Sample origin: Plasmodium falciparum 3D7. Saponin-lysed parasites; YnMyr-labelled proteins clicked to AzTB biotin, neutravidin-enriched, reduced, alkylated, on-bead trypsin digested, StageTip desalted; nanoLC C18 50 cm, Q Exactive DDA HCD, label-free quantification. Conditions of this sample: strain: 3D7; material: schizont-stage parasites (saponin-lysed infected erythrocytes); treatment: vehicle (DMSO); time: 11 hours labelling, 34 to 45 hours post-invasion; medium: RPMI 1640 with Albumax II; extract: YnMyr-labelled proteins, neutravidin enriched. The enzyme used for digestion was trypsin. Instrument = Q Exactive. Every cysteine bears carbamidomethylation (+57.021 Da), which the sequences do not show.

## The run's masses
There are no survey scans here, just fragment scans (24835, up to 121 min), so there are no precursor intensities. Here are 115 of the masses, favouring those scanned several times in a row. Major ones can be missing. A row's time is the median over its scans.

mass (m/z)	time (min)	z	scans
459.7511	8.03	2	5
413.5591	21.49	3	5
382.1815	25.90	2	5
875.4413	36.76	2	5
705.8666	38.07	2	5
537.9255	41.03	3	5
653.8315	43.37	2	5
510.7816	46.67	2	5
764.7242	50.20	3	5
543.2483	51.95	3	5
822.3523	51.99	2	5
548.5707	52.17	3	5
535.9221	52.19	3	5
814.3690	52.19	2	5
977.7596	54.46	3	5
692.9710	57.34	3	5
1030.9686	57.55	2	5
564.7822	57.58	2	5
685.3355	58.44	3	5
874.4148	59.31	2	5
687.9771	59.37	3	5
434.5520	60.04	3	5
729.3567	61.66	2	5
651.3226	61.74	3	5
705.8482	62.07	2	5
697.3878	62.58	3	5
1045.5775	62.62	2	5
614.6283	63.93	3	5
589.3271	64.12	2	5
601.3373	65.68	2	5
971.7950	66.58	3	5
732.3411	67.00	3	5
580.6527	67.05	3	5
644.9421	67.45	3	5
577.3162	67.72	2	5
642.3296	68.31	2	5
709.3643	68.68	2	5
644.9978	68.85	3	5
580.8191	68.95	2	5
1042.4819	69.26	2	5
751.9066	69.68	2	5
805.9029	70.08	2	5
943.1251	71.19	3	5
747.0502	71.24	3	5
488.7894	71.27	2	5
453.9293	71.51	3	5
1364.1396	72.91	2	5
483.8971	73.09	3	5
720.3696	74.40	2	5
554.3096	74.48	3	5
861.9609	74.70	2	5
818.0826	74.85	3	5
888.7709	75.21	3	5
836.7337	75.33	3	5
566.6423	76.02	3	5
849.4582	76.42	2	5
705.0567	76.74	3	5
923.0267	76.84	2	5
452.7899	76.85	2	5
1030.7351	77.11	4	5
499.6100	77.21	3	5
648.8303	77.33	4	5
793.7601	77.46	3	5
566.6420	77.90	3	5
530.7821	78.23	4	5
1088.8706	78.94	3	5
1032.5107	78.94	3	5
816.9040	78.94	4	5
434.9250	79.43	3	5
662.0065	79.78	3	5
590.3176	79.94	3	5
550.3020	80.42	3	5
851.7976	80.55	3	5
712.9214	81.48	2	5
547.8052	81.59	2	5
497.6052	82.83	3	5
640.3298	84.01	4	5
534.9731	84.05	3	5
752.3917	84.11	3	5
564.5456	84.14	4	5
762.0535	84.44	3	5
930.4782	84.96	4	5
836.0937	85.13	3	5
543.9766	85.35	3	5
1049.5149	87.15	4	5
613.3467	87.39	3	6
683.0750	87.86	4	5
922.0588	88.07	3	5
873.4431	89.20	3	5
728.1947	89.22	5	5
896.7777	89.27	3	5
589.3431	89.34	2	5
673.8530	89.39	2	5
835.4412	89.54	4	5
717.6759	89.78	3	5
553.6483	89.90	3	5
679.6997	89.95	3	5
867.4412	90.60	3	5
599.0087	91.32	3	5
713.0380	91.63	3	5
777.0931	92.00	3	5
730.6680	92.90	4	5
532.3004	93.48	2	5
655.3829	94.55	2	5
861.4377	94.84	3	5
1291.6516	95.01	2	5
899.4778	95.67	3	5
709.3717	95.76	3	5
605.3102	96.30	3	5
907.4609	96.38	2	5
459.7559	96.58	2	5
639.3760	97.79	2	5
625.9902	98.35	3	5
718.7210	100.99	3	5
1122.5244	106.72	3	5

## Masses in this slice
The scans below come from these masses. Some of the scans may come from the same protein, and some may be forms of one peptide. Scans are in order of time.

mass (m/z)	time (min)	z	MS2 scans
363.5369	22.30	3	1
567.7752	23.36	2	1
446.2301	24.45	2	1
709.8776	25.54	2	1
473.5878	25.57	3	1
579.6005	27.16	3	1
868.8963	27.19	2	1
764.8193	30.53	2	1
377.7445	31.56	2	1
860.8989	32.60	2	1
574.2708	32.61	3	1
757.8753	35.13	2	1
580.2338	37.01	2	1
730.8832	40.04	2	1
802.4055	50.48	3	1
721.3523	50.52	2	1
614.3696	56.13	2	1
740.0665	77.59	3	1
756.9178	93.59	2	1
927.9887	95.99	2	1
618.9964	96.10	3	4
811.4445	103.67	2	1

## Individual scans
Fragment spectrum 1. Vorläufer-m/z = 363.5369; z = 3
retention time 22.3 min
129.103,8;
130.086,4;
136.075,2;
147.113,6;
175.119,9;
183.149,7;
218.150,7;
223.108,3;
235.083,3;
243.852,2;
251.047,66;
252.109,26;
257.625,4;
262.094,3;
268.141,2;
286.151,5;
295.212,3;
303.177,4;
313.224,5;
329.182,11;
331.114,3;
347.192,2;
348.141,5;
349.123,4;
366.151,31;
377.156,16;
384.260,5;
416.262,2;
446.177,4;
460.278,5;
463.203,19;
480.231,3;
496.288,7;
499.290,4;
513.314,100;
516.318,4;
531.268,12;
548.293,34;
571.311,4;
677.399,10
Assignments: 175.119 y1 +R, 303.177 y2 +Q, 416.262 y3 +I, 513.314 y4 +P, 252.109 b2 +NH, 366.151 b3 +N, 463.203 b4 +P, 286.151 y2-NH3, 496.288 y4-NH3, 235.083 b2-NH3, 348.141 b3-H2O, 349.123 b3-NH3, 446.177 b4-NH3
Best hit: NHNPIPIQR
How sure: 99%
Other contenders: n/a
Protein: 60 kDa chaperonin (PF3D7_1232100, Q8I0V3)

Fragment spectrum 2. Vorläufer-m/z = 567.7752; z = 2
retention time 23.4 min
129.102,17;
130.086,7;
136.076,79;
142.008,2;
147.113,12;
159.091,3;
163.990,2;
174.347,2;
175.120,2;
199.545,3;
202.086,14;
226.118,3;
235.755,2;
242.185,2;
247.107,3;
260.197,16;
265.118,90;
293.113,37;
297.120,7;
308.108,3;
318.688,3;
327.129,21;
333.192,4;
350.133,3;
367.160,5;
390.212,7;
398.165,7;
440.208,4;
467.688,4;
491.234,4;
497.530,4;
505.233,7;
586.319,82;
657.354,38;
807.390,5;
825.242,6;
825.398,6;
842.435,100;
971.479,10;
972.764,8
Assignments: 147.113 y1 +K, 260.197 y2 +L, 586.319 y5 +PND, 657.354 y6 +A, 842.435 y8 +GQ, 971.479 y9 +E, 293.113 b2 +YE, 350.133 b3 +G, 129.102 y1-H2O, 130.086 y1-NH3, 242.185 y2-H2O, 265.118 a2, 327.129 int PND, 398.165 int APND, 136.076 immonium Y
Best hit: YEGQAPNDLK
How sure: 99%
Other contenders: n/a
Protein: Major facilitator superfamily-related transporter, putative (PF3D7_0914700, Q8I305)

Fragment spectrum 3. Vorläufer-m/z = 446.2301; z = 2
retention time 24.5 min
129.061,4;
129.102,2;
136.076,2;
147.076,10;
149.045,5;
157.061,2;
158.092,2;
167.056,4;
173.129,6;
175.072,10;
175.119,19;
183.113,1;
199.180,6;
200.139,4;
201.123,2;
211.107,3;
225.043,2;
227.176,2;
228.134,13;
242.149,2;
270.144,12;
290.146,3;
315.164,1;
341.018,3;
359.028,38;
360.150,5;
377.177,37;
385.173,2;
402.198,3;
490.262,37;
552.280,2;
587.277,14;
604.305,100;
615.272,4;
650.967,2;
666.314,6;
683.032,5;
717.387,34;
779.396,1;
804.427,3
Assignments: 175.119 y1 +R, 290.146 y2 +D, 377.177 y3 +S, 490.262 y4 +I, 604.305 y5 +N, 717.387 y6 +I, 804.427 y7 +S, 175.072 b2 +SS, 402.198 b4 +IN, 158.092 y1-NH3, 360.150 y3-NH3, 587.277 y5-NH3, 157.061 b2-H2O, 270.144 b3-H2O, 385.173 b4-NH3, 147.076 a2, 173.129 int SI-CO, 183.113 int SI-H2O, 200.139 int IN-CO, 201.123 int SI, 228.134 int IN, 315.164 int SIN
Best hit: SSINISDR
How sure: 99%
Other contenders: n/a
Protein: Major facilitator superfamily-related transporter, putative (PF3D7_0914700, Q8I305)

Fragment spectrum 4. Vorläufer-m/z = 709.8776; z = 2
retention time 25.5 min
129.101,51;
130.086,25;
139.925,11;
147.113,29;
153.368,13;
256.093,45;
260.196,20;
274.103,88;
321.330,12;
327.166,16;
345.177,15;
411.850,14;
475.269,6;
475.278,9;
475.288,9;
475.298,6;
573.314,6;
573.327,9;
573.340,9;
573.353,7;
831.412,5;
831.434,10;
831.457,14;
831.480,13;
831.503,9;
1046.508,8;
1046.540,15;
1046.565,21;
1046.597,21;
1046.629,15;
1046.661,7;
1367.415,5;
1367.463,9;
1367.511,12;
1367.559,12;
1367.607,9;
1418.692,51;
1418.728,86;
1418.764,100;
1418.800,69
Assignments: 147.113 y1 +K, 260.196 y2 +L, 475.288 y4 +SQ, 831.457 y7 +ENI, 1046.597 y9 +SK, 573.327 y10(2+) +V, 274.103 b3 +ASD, 129.101 y1-H2O, 130.086 y1-NH3, 256.093 b3-H2O, 327.166 int SKE-H2O, 345.177 int SKE
Best hit: ASDVSKENISQLK
How sure: 99%
Other contenders: n/a
Protein: Major facilitator superfamily-related transporter, putative (PF3D7_0914700, Q8I305)

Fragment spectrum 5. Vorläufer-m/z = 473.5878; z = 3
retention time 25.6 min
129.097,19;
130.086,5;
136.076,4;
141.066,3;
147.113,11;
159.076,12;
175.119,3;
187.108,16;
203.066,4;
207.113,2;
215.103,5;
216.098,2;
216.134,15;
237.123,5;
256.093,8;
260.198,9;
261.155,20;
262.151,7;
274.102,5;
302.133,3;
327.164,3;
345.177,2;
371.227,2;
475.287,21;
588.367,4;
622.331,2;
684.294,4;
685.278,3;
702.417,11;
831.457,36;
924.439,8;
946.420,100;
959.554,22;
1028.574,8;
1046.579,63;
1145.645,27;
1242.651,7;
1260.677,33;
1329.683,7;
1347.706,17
The same neutral mass as scan 4, in a different charge state and at about the same time. Shared peaks include scan 4's b3, y1, y2, y4, y7 and y9.
Assignments: 147.113 y1 +K, 260.198 y2 +L, 475.287 y4 +SQ, 588.367 y5 +I, 702.417 y6 +N, 831.457 y7 +E, 959.554 y8 +K, 1046.579 y9 +S, 1145.645 y10 +V, 1260.677 y11 +D, 1347.706 y12 +S, 159.076 b2 +AS, 274.102 b3 +D, 130.086 y1-NH3, 371.227 y3-NH3, 1028.574 y9-H2O, 1242.651 y11-H2O, 622.331 y11-NH3(2+), 1329.683 y12-H2O, 141.066 b2-H2O, 256.093 b3-H2O, 187.108 int VS, 203.066 int SD, 215.103 int DV, 216.098 int SQ, 216.134 int SK, 302.133 int SDV, 327.164 int SKE-H2O, 345.177 int SKE
Best hit: ASDVSKENISQLK
How sure: 99%
Other contenders: n/a
Protein: Major facilitator superfamily-related transporter, putative (PF3D7_0914700, Q8I305)

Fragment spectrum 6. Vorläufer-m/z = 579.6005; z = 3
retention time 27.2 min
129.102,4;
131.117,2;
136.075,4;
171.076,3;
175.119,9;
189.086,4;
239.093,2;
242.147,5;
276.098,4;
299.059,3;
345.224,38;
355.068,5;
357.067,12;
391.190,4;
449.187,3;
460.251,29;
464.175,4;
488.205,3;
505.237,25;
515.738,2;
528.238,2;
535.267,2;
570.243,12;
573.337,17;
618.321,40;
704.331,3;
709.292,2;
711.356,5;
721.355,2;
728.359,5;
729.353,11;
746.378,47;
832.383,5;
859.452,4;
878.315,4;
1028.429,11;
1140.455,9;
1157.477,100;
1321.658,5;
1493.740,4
Assignments: 175.119 y1 +R, 391.190 y3 +SE, 505.237 y4 +N, 618.321 y5 +I, 746.378 y6 +Q, 859.452 y7 +I, 189.086 b2 +ST, 464.175 b4 +M(ox)Q, 878.315 b8, 488.205 y4-NH3, 728.359 y6-H2O, 729.353 y6-NH3, 171.076 b2-H2O
Best hit: STM(ox)QGQDNIQINSER
How sure: 99%
Other contenders: n/a
Protein: Major facilitator superfamily-related transporter, putative (PF3D7_0914700, Q8I305)

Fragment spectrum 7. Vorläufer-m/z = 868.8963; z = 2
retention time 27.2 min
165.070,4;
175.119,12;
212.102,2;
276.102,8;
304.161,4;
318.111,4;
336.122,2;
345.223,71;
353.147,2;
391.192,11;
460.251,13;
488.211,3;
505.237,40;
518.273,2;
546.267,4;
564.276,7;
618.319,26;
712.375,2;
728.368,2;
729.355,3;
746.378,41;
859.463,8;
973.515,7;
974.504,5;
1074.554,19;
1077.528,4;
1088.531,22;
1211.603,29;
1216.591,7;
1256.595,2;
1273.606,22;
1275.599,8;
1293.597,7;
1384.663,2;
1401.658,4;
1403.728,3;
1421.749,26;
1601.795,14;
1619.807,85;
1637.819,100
The same neutral mass as scan 6, at another charge and at about the same time. Recurring here: that scan's y1, y3, y4, y5, y6 and y7.
Assignments: 175.119 y1 +R, 304.161 y2 +E, 391.192 y3 +S, 505.237 y4 +N, 618.319 y5 +I, 746.378 y6 +Q, 859.463 y7 +I, 1088.531 y9 +DN, 1216.591 y10 +Q, 1273.606 y11 +G, 1401.658 y12 +Q, 336.122 b3 +STM(ox), 488.211 y4-NH3, 728.368 y6-H2O, 729.355 y6-NH3, 1256.595 y11-NH3, 318.111 b3-H2O
Best hit: STM(ox)QGQDNIQINSER
How sure: 99%
Other contenders: n/a
Protein: Major facilitator superfamily-related transporter, putative (PF3D7_0914700, Q8I305)

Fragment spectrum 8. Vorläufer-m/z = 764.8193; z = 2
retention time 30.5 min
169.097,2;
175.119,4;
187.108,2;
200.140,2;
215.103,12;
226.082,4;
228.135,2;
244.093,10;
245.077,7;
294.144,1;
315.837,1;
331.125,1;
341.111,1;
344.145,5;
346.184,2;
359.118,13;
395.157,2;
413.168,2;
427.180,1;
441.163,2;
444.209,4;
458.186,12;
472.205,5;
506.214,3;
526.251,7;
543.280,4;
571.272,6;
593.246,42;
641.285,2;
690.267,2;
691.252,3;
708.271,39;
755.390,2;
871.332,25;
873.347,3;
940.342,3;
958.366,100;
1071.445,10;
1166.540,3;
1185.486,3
Assignments: 175.119 y1 +R, 346.184 y3 +GN, 506.214 y4 +C, 593.246 y5 +S, 708.271 y6 +N(deam), 871.332 y7 +Y, 958.366 y8 +S, 1071.445 y9 +I, 1185.486 y10 +N, 215.103 b2 +VD, 344.145 b3 +E, 458.186 b4 +N, 571.272 b5 +I, 690.267 y6-H2O, 691.252 y6-NH3, 940.342 y8-H2O, 441.163 b4-NH3, 641.285 b6-NH3, 187.108 a2, 543.280 a5, 200.140 int NI-CO, 226.082 int EN-H2O, 228.135 int NI, 244.093 int EN, 245.077 int DE, 341.111 int DEN-H2O, 359.118 int DEN, 444.209 int ENIS, 472.205 int DENI
Best hit: VDENISYN(deam)SCGNR
How sure: 99%
Other contenders: n/a
Protein: Major facilitator superfamily-related transporter, putative (PF3D7_0914700, Q8I305)

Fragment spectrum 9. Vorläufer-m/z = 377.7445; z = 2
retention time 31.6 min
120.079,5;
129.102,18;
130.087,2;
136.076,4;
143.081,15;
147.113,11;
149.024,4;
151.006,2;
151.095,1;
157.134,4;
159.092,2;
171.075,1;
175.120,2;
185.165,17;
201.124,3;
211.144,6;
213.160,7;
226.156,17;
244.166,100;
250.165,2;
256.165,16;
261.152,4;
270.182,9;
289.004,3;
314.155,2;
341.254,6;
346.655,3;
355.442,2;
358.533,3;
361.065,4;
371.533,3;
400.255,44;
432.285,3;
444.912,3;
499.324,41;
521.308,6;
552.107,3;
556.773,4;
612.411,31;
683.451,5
Assignments: 147.113 y1 +K, 244.166 y2 +P, 400.255 y4 +GV, 499.324 y5 +V, 250.165 y5(2+), 612.411 y6 +L, 683.451 y7 +A, 143.081 b2 +AA, 256.165 b3 +L, 129.102 y1-H2O, 130.087 y1-NH3, 226.156 y2-H2O, 185.165 int LV-CO, 213.160 int LV, 270.182 int LVG
Best hit: AALVGVPK
How sure: 99%
Other contenders: n/a
Protein: Cytochrome c oxidase subunit ApiCOX14, putative (PF3D7_1339400, A0A5K1K8V5)

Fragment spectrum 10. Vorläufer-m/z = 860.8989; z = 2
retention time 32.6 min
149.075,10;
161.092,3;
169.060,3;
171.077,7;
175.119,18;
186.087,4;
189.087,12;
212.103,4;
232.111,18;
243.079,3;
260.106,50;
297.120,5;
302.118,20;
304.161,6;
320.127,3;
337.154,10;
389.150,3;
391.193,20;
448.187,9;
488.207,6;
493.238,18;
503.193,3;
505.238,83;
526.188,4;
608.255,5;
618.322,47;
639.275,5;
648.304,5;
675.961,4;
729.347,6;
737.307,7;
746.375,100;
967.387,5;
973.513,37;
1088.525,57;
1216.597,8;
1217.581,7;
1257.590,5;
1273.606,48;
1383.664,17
Against scan 7, this peptide measures about 15.99 Da lighter. Recurring here: scan 7's y2, y3, y4, y5, y6, y9, y10 and y11. Shifted by that mass: that scan's b3 to 320.127.
Assignments: 175.119 y1 +R, 304.161 y2 +E, 391.193 y3 +S, 505.238 y4 +N, 618.322 y5 +I, 746.375 y6 +Q, 973.513 y8 +NI, 1088.525 y9 +D, 1216.597 y10 +Q, 1273.606 y11 +G, 189.087 b2 +ST, 320.127 b3 +M, 448.187 b4 +Q, 488.207 y4-NH3, 729.347 y6-NH3, 1383.664 y12-H2O, 171.077 b2-H2O, 302.118 b3-H2O, 161.092 a2, 186.087 int QG, 232.111 int MQ-CO, 260.106 int MQ
Best hit: STMQGQDNIQINSER
How sure: 99%
Other contenders: n/a
Protein: Major facilitator superfamily-related transporter, putative (PF3D7_0914700, Q8I305)

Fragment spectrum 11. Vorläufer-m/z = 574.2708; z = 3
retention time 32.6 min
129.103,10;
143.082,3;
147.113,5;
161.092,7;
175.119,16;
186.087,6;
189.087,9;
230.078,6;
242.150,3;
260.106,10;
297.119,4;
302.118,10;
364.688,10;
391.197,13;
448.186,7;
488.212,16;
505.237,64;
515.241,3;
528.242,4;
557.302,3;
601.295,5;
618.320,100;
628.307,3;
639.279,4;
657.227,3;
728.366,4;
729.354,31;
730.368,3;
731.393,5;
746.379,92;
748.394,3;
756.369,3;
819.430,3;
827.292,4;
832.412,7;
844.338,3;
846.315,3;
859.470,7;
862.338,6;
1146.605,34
The same neutral mass as scan 10, at another charge and at about the same time. Shared peaks include scan 10's b2, b4, y1, y3, y4, y5 and y6.
Assignments: 175.119 y1 +R, 391.197 y3 +SE, 505.237 y4 +N, 618.320 y5 +I, 746.379 y6 +Q, 859.470 y7 +I, 189.087 b2 +ST, 448.186 b4 +MQ, 862.338 b8, 488.212 y4-NH3, 601.295 y5-NH3, 728.366 y6-H2O, 729.354 y6-NH3, 364.688 y6-H2O(2+), 628.307 y11-H2O(2+), 302.118 b3-H2O, 161.092 a2, 186.087 int QG, 230.078 int DN, 242.150 int IQ, 260.106 int MQ
Best hit: STMQGQDNIQINSER
How sure: 99%
Other contenders: n/a
Protein: Major facilitator superfamily-related transporter, putative (PF3D7_0914700, Q8I305)

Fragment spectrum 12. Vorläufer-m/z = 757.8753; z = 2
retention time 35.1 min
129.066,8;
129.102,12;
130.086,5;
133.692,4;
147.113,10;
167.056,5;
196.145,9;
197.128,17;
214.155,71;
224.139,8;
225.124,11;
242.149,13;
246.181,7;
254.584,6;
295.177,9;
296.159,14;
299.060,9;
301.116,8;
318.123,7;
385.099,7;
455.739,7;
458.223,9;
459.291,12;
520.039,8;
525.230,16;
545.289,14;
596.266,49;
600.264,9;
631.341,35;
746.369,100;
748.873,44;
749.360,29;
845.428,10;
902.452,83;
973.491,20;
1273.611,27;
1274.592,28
Assignments: 147.113 y1 +K, 246.181 y2 +V, 459.291 y4 +NV, 631.341 y6 +GD, 746.369 y7 +N(deam), 845.428 y8 +V, 902.452 y9 +G, 973.491 y10 +A, 1273.611 y13 +ADN, 242.149 b2 +QI, 129.102 y1-H2O, 130.086 y1-NH3, 224.139 b2-H2O, 225.124 b2-NH3, 295.177 b3-H2O, 296.159 b3-NH3, 525.230 b5-NH3, 596.266 b6-NH3, 214.155 a2, 748.873 prec-H2O(2+), 749.360 prec-NH3(2+), 129.066 int AG, 301.116 int ADN
Best hit: QIADNAGVN(deam)GDNVVK
How sure: 99%
Other contenders: n/a
Protein: 60 kDa chaperonin (PF3D7_1232100, Q8I0V3)

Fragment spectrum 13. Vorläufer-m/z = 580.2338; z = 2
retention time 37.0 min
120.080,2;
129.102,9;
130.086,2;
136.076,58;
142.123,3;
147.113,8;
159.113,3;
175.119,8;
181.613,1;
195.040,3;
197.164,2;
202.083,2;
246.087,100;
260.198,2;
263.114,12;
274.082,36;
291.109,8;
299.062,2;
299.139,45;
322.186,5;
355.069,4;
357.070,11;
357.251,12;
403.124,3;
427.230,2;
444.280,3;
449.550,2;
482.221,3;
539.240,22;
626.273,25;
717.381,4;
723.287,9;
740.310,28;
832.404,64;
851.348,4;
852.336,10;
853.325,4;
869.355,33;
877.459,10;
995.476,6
Assignments: nothing assigned
Best hit: not identified

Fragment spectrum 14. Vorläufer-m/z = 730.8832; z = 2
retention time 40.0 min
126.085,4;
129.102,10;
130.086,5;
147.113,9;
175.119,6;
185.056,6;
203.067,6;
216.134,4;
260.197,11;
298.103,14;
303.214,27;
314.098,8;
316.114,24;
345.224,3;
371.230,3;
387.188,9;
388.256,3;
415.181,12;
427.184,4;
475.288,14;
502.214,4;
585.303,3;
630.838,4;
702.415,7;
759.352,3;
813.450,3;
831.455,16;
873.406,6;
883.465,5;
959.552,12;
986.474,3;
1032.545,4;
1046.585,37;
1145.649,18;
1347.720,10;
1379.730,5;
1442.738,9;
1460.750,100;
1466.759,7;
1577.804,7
Relative to scan 5, this peptide measures about 42.01 Da heavier. The peaks in common include scan 5's y2, y4, y6, y7, y8, y9, y10 and y12. Shifted by that mass: scan 5's b3 to 316.114.
Assignments: 147.113 y1 +K, 260.197 y2 +L, 388.256 y3 +Q, 475.288 y4 +S, 702.415 y6 +NI, 831.455 y7 +E, 959.552 y8 +K, 1046.585 y9 +S, 1145.649 y10 +V, 630.838 y11(2+) +D, 1347.720 y12 +S, 316.114 b3 +(ac)-ASD, 415.181 b4 +V, 502.214 b5 +S, 759.352 b7 +KE, 986.474 b9 +NI, 129.102 y1-H2O, 130.086 y1-NH3, 371.230 y3-NH3, 813.450 y7-H2O, 298.103 b3-H2O, 387.188 a4, 1460.750 prec, 185.056 int SD-H2O, 203.067 int SD, 216.134 int SK
Best hit: (ac)-ASDVSKENISQLK
How sure: 99%
Other contenders: n/a
Protein: Major facilitator superfamily-related transporter, putative (PF3D7_0914700, Q8I305)

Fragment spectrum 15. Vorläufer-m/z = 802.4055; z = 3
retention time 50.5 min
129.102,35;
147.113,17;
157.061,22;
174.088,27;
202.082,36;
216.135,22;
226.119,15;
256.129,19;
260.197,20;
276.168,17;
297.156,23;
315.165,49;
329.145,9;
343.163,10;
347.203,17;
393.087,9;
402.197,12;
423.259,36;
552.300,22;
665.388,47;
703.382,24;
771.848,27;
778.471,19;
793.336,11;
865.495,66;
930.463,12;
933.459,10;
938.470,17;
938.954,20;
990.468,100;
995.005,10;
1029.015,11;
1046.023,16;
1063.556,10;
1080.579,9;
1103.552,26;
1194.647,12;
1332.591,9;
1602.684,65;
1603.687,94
Assignments: 147.113 y1 +K, 260.197 y2 +I, 423.259 y3 +Y, 552.300 y4 +E, 665.388 y5 +L, 778.471 y6 +L, 865.495 y7 +S, 1080.579 y9 +NT, 1194.647 y10 +N, 938.470 y16(2+), 1046.023 y18(2+) +SK, 202.082 b2 +NS, 315.165 b3 +L, 402.197 b4 +S, 129.102 y1-H2O, 1063.556 y9-NH3, 297.156 b3-H2O, 174.088 a2, 216.135 int SK, 226.119 int PQ
Best hit: NSLSKPQNNNNNNTSLLEYIK
How sure: 99%
Other contenders: n/a
Protein: Major facilitator superfamily-related transporter, putative (PF3D7_0914700, Q8I305)

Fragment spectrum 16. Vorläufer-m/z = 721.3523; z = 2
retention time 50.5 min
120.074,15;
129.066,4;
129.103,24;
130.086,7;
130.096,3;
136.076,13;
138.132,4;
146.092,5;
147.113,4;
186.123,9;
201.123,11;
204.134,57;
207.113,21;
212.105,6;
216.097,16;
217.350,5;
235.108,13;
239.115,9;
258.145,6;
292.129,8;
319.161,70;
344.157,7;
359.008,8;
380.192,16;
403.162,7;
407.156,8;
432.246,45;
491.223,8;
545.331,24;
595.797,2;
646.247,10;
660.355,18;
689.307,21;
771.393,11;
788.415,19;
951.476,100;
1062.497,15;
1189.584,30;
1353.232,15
Assignments: 147.113 y1 +K, 204.134 y2 +G, 319.161 y3 +D, 432.246 y4 +I, 545.331 y5 +I, 660.355 y6 +D, 788.415 y7 +Q, 951.476 y8 +Y, 235.108 b2 +FS, 491.223 b4 +QQ, 129.103 y1-H2O, 130.086 y1-NH3, 186.123 y2-H2O, 771.393 y7-NH3, 1062.497 y9-NH3, 1189.584 y10-H2O, 207.113 a2, 216.097 int SQ, 292.129 int QY, 344.157 int SQQ, 407.156 int YQD, 136.076 immonium Y
Best hit: FSQQYQDIIDGK
How sure: 99%
Other contenders: n/a
Protein: Dynamin homologue (dyn, Q6KF55)

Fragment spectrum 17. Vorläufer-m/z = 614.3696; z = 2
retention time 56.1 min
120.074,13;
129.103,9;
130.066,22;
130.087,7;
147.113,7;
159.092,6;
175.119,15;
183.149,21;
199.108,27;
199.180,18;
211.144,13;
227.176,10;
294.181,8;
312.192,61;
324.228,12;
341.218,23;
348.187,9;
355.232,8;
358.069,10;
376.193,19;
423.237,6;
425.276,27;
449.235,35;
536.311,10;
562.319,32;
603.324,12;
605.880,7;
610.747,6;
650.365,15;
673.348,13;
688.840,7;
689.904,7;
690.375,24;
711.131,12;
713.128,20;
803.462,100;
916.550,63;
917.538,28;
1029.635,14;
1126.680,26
Assignments: 147.113 y1 +K, 348.187 y3 +NS, 449.235 y4 +T, 562.319 y5 +L, 690.375 y6 +Q, 803.462 y7 +I, 916.550 y8 +I, 1029.635 y9 +I, 1126.680 y10 +P, 199.108 b2 +TP, 312.192 b3 +I, 425.276 b4 +I, 129.103 y1-H2O, 130.087 y1-NH3, 673.348 y6-NH3, 294.181 b3-H2O, 183.149 int PI-CO, 199.180 int II-CO, 211.144 int PI, 227.176 int II, 324.228 int PII, 355.232 int IIQ
Best hit: TPIIIQLTNSK
How sure: 99%
Other contenders: n/a
Protein: Dynamin homologue (dyn, Q6KF55)

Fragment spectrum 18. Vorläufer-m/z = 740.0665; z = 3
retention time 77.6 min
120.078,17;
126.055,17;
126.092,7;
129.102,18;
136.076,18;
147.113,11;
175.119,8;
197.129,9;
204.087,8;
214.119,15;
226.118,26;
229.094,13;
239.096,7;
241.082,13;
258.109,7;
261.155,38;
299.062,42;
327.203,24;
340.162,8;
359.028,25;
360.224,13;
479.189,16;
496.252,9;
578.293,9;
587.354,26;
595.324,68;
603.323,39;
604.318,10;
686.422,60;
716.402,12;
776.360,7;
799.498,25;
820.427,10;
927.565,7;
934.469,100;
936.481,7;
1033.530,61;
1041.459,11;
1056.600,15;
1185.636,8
Assignments: 147.113 y1 +K, 261.155 y2 +N, 360.224 y3 +V, 587.354 y5 +NL, 686.422 y6 +V, 799.498 y7 +I, 927.565 y8 +Q, 1056.600 y9 +E, 1185.636 y10 +E, 197.129 b2 +VP, 595.324 b6, 820.427 b8 +PQ, 934.469 b9 +N, 1033.530 b10 +V, 129.102 y1-H2O, 578.293 b6-NH3, 214.119 int NV, 226.118 int QP, 258.109 int EQ, 327.203 int IVN, 340.162 int NQP, 496.252 int PVGNQ
Best hit: VPVGNQPQNVEEQIVNLVNK
How sure: 99%
Other contenders: n/a
Protein: Dynamin homologue (dyn, Q6KF55)

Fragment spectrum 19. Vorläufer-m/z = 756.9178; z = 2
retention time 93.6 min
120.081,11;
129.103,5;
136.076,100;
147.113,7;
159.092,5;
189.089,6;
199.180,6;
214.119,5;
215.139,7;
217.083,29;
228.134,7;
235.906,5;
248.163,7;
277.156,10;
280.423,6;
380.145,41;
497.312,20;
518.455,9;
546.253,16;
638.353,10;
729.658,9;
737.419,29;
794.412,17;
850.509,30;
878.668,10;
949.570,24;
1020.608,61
Assignments: 147.113 y1 +K, 248.163 y2 +T, 638.353 y5 +NYI, 737.419 y6 +V, 850.509 y7 +L, 949.570 y8 +V, 1020.608 y9 +A, 217.083 b2 +SE, 380.145 b3 +Y, 129.103 y1-H2O, 546.253 b5-H2O, 189.089 a2, 214.119 int VN, 215.139 int IT, 277.156 int YL, 136.076 immonium Y
Best hit: SEYLAVLVNYITK
How sure: 99%
Other contenders: n/a
Protein: Dynamin homologue (dyn, Q6KF55)

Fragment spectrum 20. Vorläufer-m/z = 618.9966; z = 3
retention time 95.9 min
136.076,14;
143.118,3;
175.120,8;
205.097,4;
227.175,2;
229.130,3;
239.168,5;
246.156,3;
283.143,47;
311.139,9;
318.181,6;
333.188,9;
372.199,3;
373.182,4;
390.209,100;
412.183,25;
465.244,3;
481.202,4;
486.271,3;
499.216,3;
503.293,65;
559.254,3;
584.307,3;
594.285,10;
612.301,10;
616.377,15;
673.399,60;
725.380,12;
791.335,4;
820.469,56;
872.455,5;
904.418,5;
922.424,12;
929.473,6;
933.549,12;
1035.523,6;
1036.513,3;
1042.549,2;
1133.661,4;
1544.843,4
Assignments: 175.120 y1 +R, 246.156 y2 +A, 333.188 y3 +S, 390.209 y4 +G, 503.293 y5 +L, 616.377 y6 +I, 673.399 y7 +G, 820.469 y8 +F, 933.549 y9 +I, 1133.661 y11 +SL, 1544.843 y15, 311.139 b2 +YF, 922.424 b8, 1035.523 b9 +I, 229.130 y2-NH3, 372.199 y4-H2O, 373.182 y4-NH3, 486.271 y5-NH3, 791.335 b7-H2O, 904.418 b8-H2O, 283.143 a2, 205.097 int FG, 227.175 int LI, 318.181 int IFG, 412.183 int PGQE, 499.216 int PGQES, 612.301 int PGQESL, 136.076 immonium Y
Best hit: YFPGQESLIFGILGSAR
How sure: 99%
Other contenders: n/a
Protein: Major facilitator superfamily-related transporter, putative (PF3D7_0914700, Q8I305)

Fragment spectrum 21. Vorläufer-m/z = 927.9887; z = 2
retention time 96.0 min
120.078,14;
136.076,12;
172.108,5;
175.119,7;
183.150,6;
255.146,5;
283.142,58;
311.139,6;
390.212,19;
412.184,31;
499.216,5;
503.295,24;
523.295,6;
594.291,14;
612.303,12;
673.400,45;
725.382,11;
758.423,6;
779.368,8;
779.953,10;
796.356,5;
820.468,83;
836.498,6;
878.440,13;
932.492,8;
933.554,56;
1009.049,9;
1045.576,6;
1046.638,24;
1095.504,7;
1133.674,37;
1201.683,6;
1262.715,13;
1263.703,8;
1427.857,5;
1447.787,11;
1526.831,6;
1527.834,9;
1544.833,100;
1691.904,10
Same neutral mass as scan 20, at another charge and at about the same time. Shared peaks include scan 20's y1, y4, y5, y7, y8, y9, y11 and y15.
Assignments: 175.119 y1 +R, 390.212 y4 +GSA, 503.295 y5 +L, 673.400 y7 +GI, 820.468 y8 +F, 933.554 y9 +I, 1046.638 y10 +L, 1133.674 y11 +S, 1262.715 y12 +E, 1447.787 y14 +GQ, 1544.833 y15 +P, 1691.904 y16 +F, 311.139 b2 +YF, 1526.831 y15-H2O, 283.142 a2, 412.184 int PGQE, 499.216 int PGQES, 612.303 int PGQESL, 136.076 immonium Y, 1527.834 y15-H2O iso1
Best hit: YFPGQESLIFGILGSAR
How sure: 99%
Other contenders: n/a
Protein: Major facilitator superfamily-related transporter, putative (PF3D7_0914700, Q8I305)

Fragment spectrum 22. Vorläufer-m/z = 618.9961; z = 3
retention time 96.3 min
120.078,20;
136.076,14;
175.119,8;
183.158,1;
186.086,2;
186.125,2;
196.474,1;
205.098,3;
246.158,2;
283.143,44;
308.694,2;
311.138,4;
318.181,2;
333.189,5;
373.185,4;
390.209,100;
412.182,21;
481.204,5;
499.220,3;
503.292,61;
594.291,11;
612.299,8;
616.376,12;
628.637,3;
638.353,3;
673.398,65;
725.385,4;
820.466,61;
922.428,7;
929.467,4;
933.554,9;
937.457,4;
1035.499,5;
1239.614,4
The same precursor as scan 20 and at about the same time. Shared peaks include that scan's y2, y3, y4, y5, y6, y7, y8 and y9.
Assignments: 175.119 y1 +R, 246.158 y2 +A, 333.189 y3 +S, 390.209 y4 +G, 503.292 y5 +L, 616.376 y6 +I, 308.694 y6(2+), 673.398 y7 +G, 820.466 y8 +F, 933.554 y9 +I, 311.138 b2 +YF, 922.428 b8, 1035.499 b9 +I, 1239.614 b11 +FG, 373.185 y4-NH3, 283.143 a2, 186.086 int GQ, 205.098 int FG, 318.181 int IFG, 412.182 int PGQE, 612.299 int PGQESL, 136.076 immonium Y
Best hit: YFPGQESLIFGILGSAR
How sure: 99%
Other contenders: n/a
Protein: Major facilitator superfamily-related transporter, putative (PF3D7_0914700, Q8I305)

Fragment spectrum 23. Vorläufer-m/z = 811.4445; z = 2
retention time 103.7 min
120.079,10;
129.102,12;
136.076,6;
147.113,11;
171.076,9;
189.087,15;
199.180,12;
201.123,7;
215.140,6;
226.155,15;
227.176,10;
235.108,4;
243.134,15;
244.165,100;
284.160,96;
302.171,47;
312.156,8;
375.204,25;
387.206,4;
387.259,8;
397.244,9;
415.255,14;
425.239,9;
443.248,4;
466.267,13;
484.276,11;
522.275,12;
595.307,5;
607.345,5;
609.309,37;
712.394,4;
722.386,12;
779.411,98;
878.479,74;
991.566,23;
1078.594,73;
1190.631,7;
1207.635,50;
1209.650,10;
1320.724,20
Assignments: 147.113 y1 +K, 244.165 y2 +P, 375.204 y3 +M, 522.275 y4 +F, 609.309 y5 +S, 722.386 y6 +L, 779.411 y7 +G, 878.479 y8 +V, 991.566 y9 +L, 1078.594 y10 +S, 1207.635 y11 +E, 1320.724 y12 +L, 189.087 b2 +TS, 302.171 b3 +L, 415.255 b4 +L, 129.102 y1-H2O, 226.155 y2-H2O, 171.076 b2-H2O, 284.160 b3-H2O, 397.244 b4-H2O, 387.259 a4, 199.180 int LL-CO, 201.123 int SL, 215.140 int LE-CO, 227.176 int LL, 235.108 int SF, 243.134 int LE, 443.248 int SLLE, 120.079 immonium F
Best hit: TSLLESLVGLSFMPK
How sure: 99%
Other contenders: n/a
Protein: Dynamin homologue (dyn, Q6KF55)

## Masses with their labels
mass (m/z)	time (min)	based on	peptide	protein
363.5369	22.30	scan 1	NHNPIPIQR	60 kDa chaperonin (Q8I0V3)
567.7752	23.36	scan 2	YEGQAPNDLK	Major facilitator superfamily-related transporter, putative (Q8I305)
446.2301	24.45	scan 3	SSINISDR	Major facilitator superfamily-related transporter, putative (Q8I305)
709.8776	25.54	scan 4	ASDVSKENISQLK	Major facilitator superfamily-related transporter, putative (Q8I305)
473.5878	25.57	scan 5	ASDVSKENISQLK	Major facilitator superfamily-related transporter, putative (Q8I305)
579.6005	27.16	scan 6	STM(ox)QGQDNIQINSER	Major facilitator superfamily-related transporter, putative (Q8I305)
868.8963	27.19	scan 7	STM(ox)QGQDNIQINSER	Major facilitator superfamily-related transporter, putative (Q8I305)
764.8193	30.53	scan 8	VDENISYN(deam)SCGNR	Major facilitator superfamily-related transporter, putative (Q8I305)
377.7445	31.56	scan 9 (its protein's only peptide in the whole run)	AALVGVPK	Cytochrome c oxidase subunit ApiCOX14, putative (A0A5K1K8V5) (rests on one peptide)
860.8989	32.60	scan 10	STMQGQDNIQINSER	Major facilitator superfamily-related transporter, putative (Q8I305)
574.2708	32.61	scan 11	STMQGQDNIQINSER	Major facilitator superfamily-related transporter, putative (Q8I305)
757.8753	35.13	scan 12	QIADNAGVN(deam)GDNVVK	60 kDa chaperonin (Q8I0V3)
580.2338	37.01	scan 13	not assigned	-
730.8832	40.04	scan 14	(ac)-ASDVSKENISQLK	Major facilitator superfamily-related transporter, putative (Q8I305)
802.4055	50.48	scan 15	NSLSKPQNNNNNNTSLLEYIK	Major facilitator superfamily-related transporter, putative (Q8I305)
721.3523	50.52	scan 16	FSQQYQDIIDGK	dyn
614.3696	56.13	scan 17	TPIIIQLTNSK	dyn
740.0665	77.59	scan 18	VPVGNQPQNVEEQIVNLVNK	dyn
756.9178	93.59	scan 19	SEYLAVLVNYITK	dyn
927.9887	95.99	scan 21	YFPGQESLIFGILGSAR	Major facilitator superfamily-related transporter, putative (Q8I305)
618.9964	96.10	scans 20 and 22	YFPGQESLIFGILGSAR	Major facilitator superfamily-related transporter, putative (Q8I305)
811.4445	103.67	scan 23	TSLLESLVGLSFMPK	dyn

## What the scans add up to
- Scans 1 and 12: 2 peptides of 60 kDa chaperonin (PF3D7_1232100, Q8I0V3). These scans cover residues 176-184 and 557-571 of its 718 residues.
- Scans 2, 3, 4, 5, 6, 7, 8, 10, 11, 14, 15, 20, 21 and 22: 7 peptides of Major facilitator superfamily-related transporter, putative (PF3D7_0914700, Q8I305). These scans cover residues 2-24, 76-88, 170-186, 243-257 and 293-321 of its 516 residues.
- Scans 16, 17, 18, 19 and 23: 5 peptides of Dynamin homologue (dyn, Q6KF55). These scans cover residues 40-54, 62-72, 146-165 and 330-354 of its 709 residues.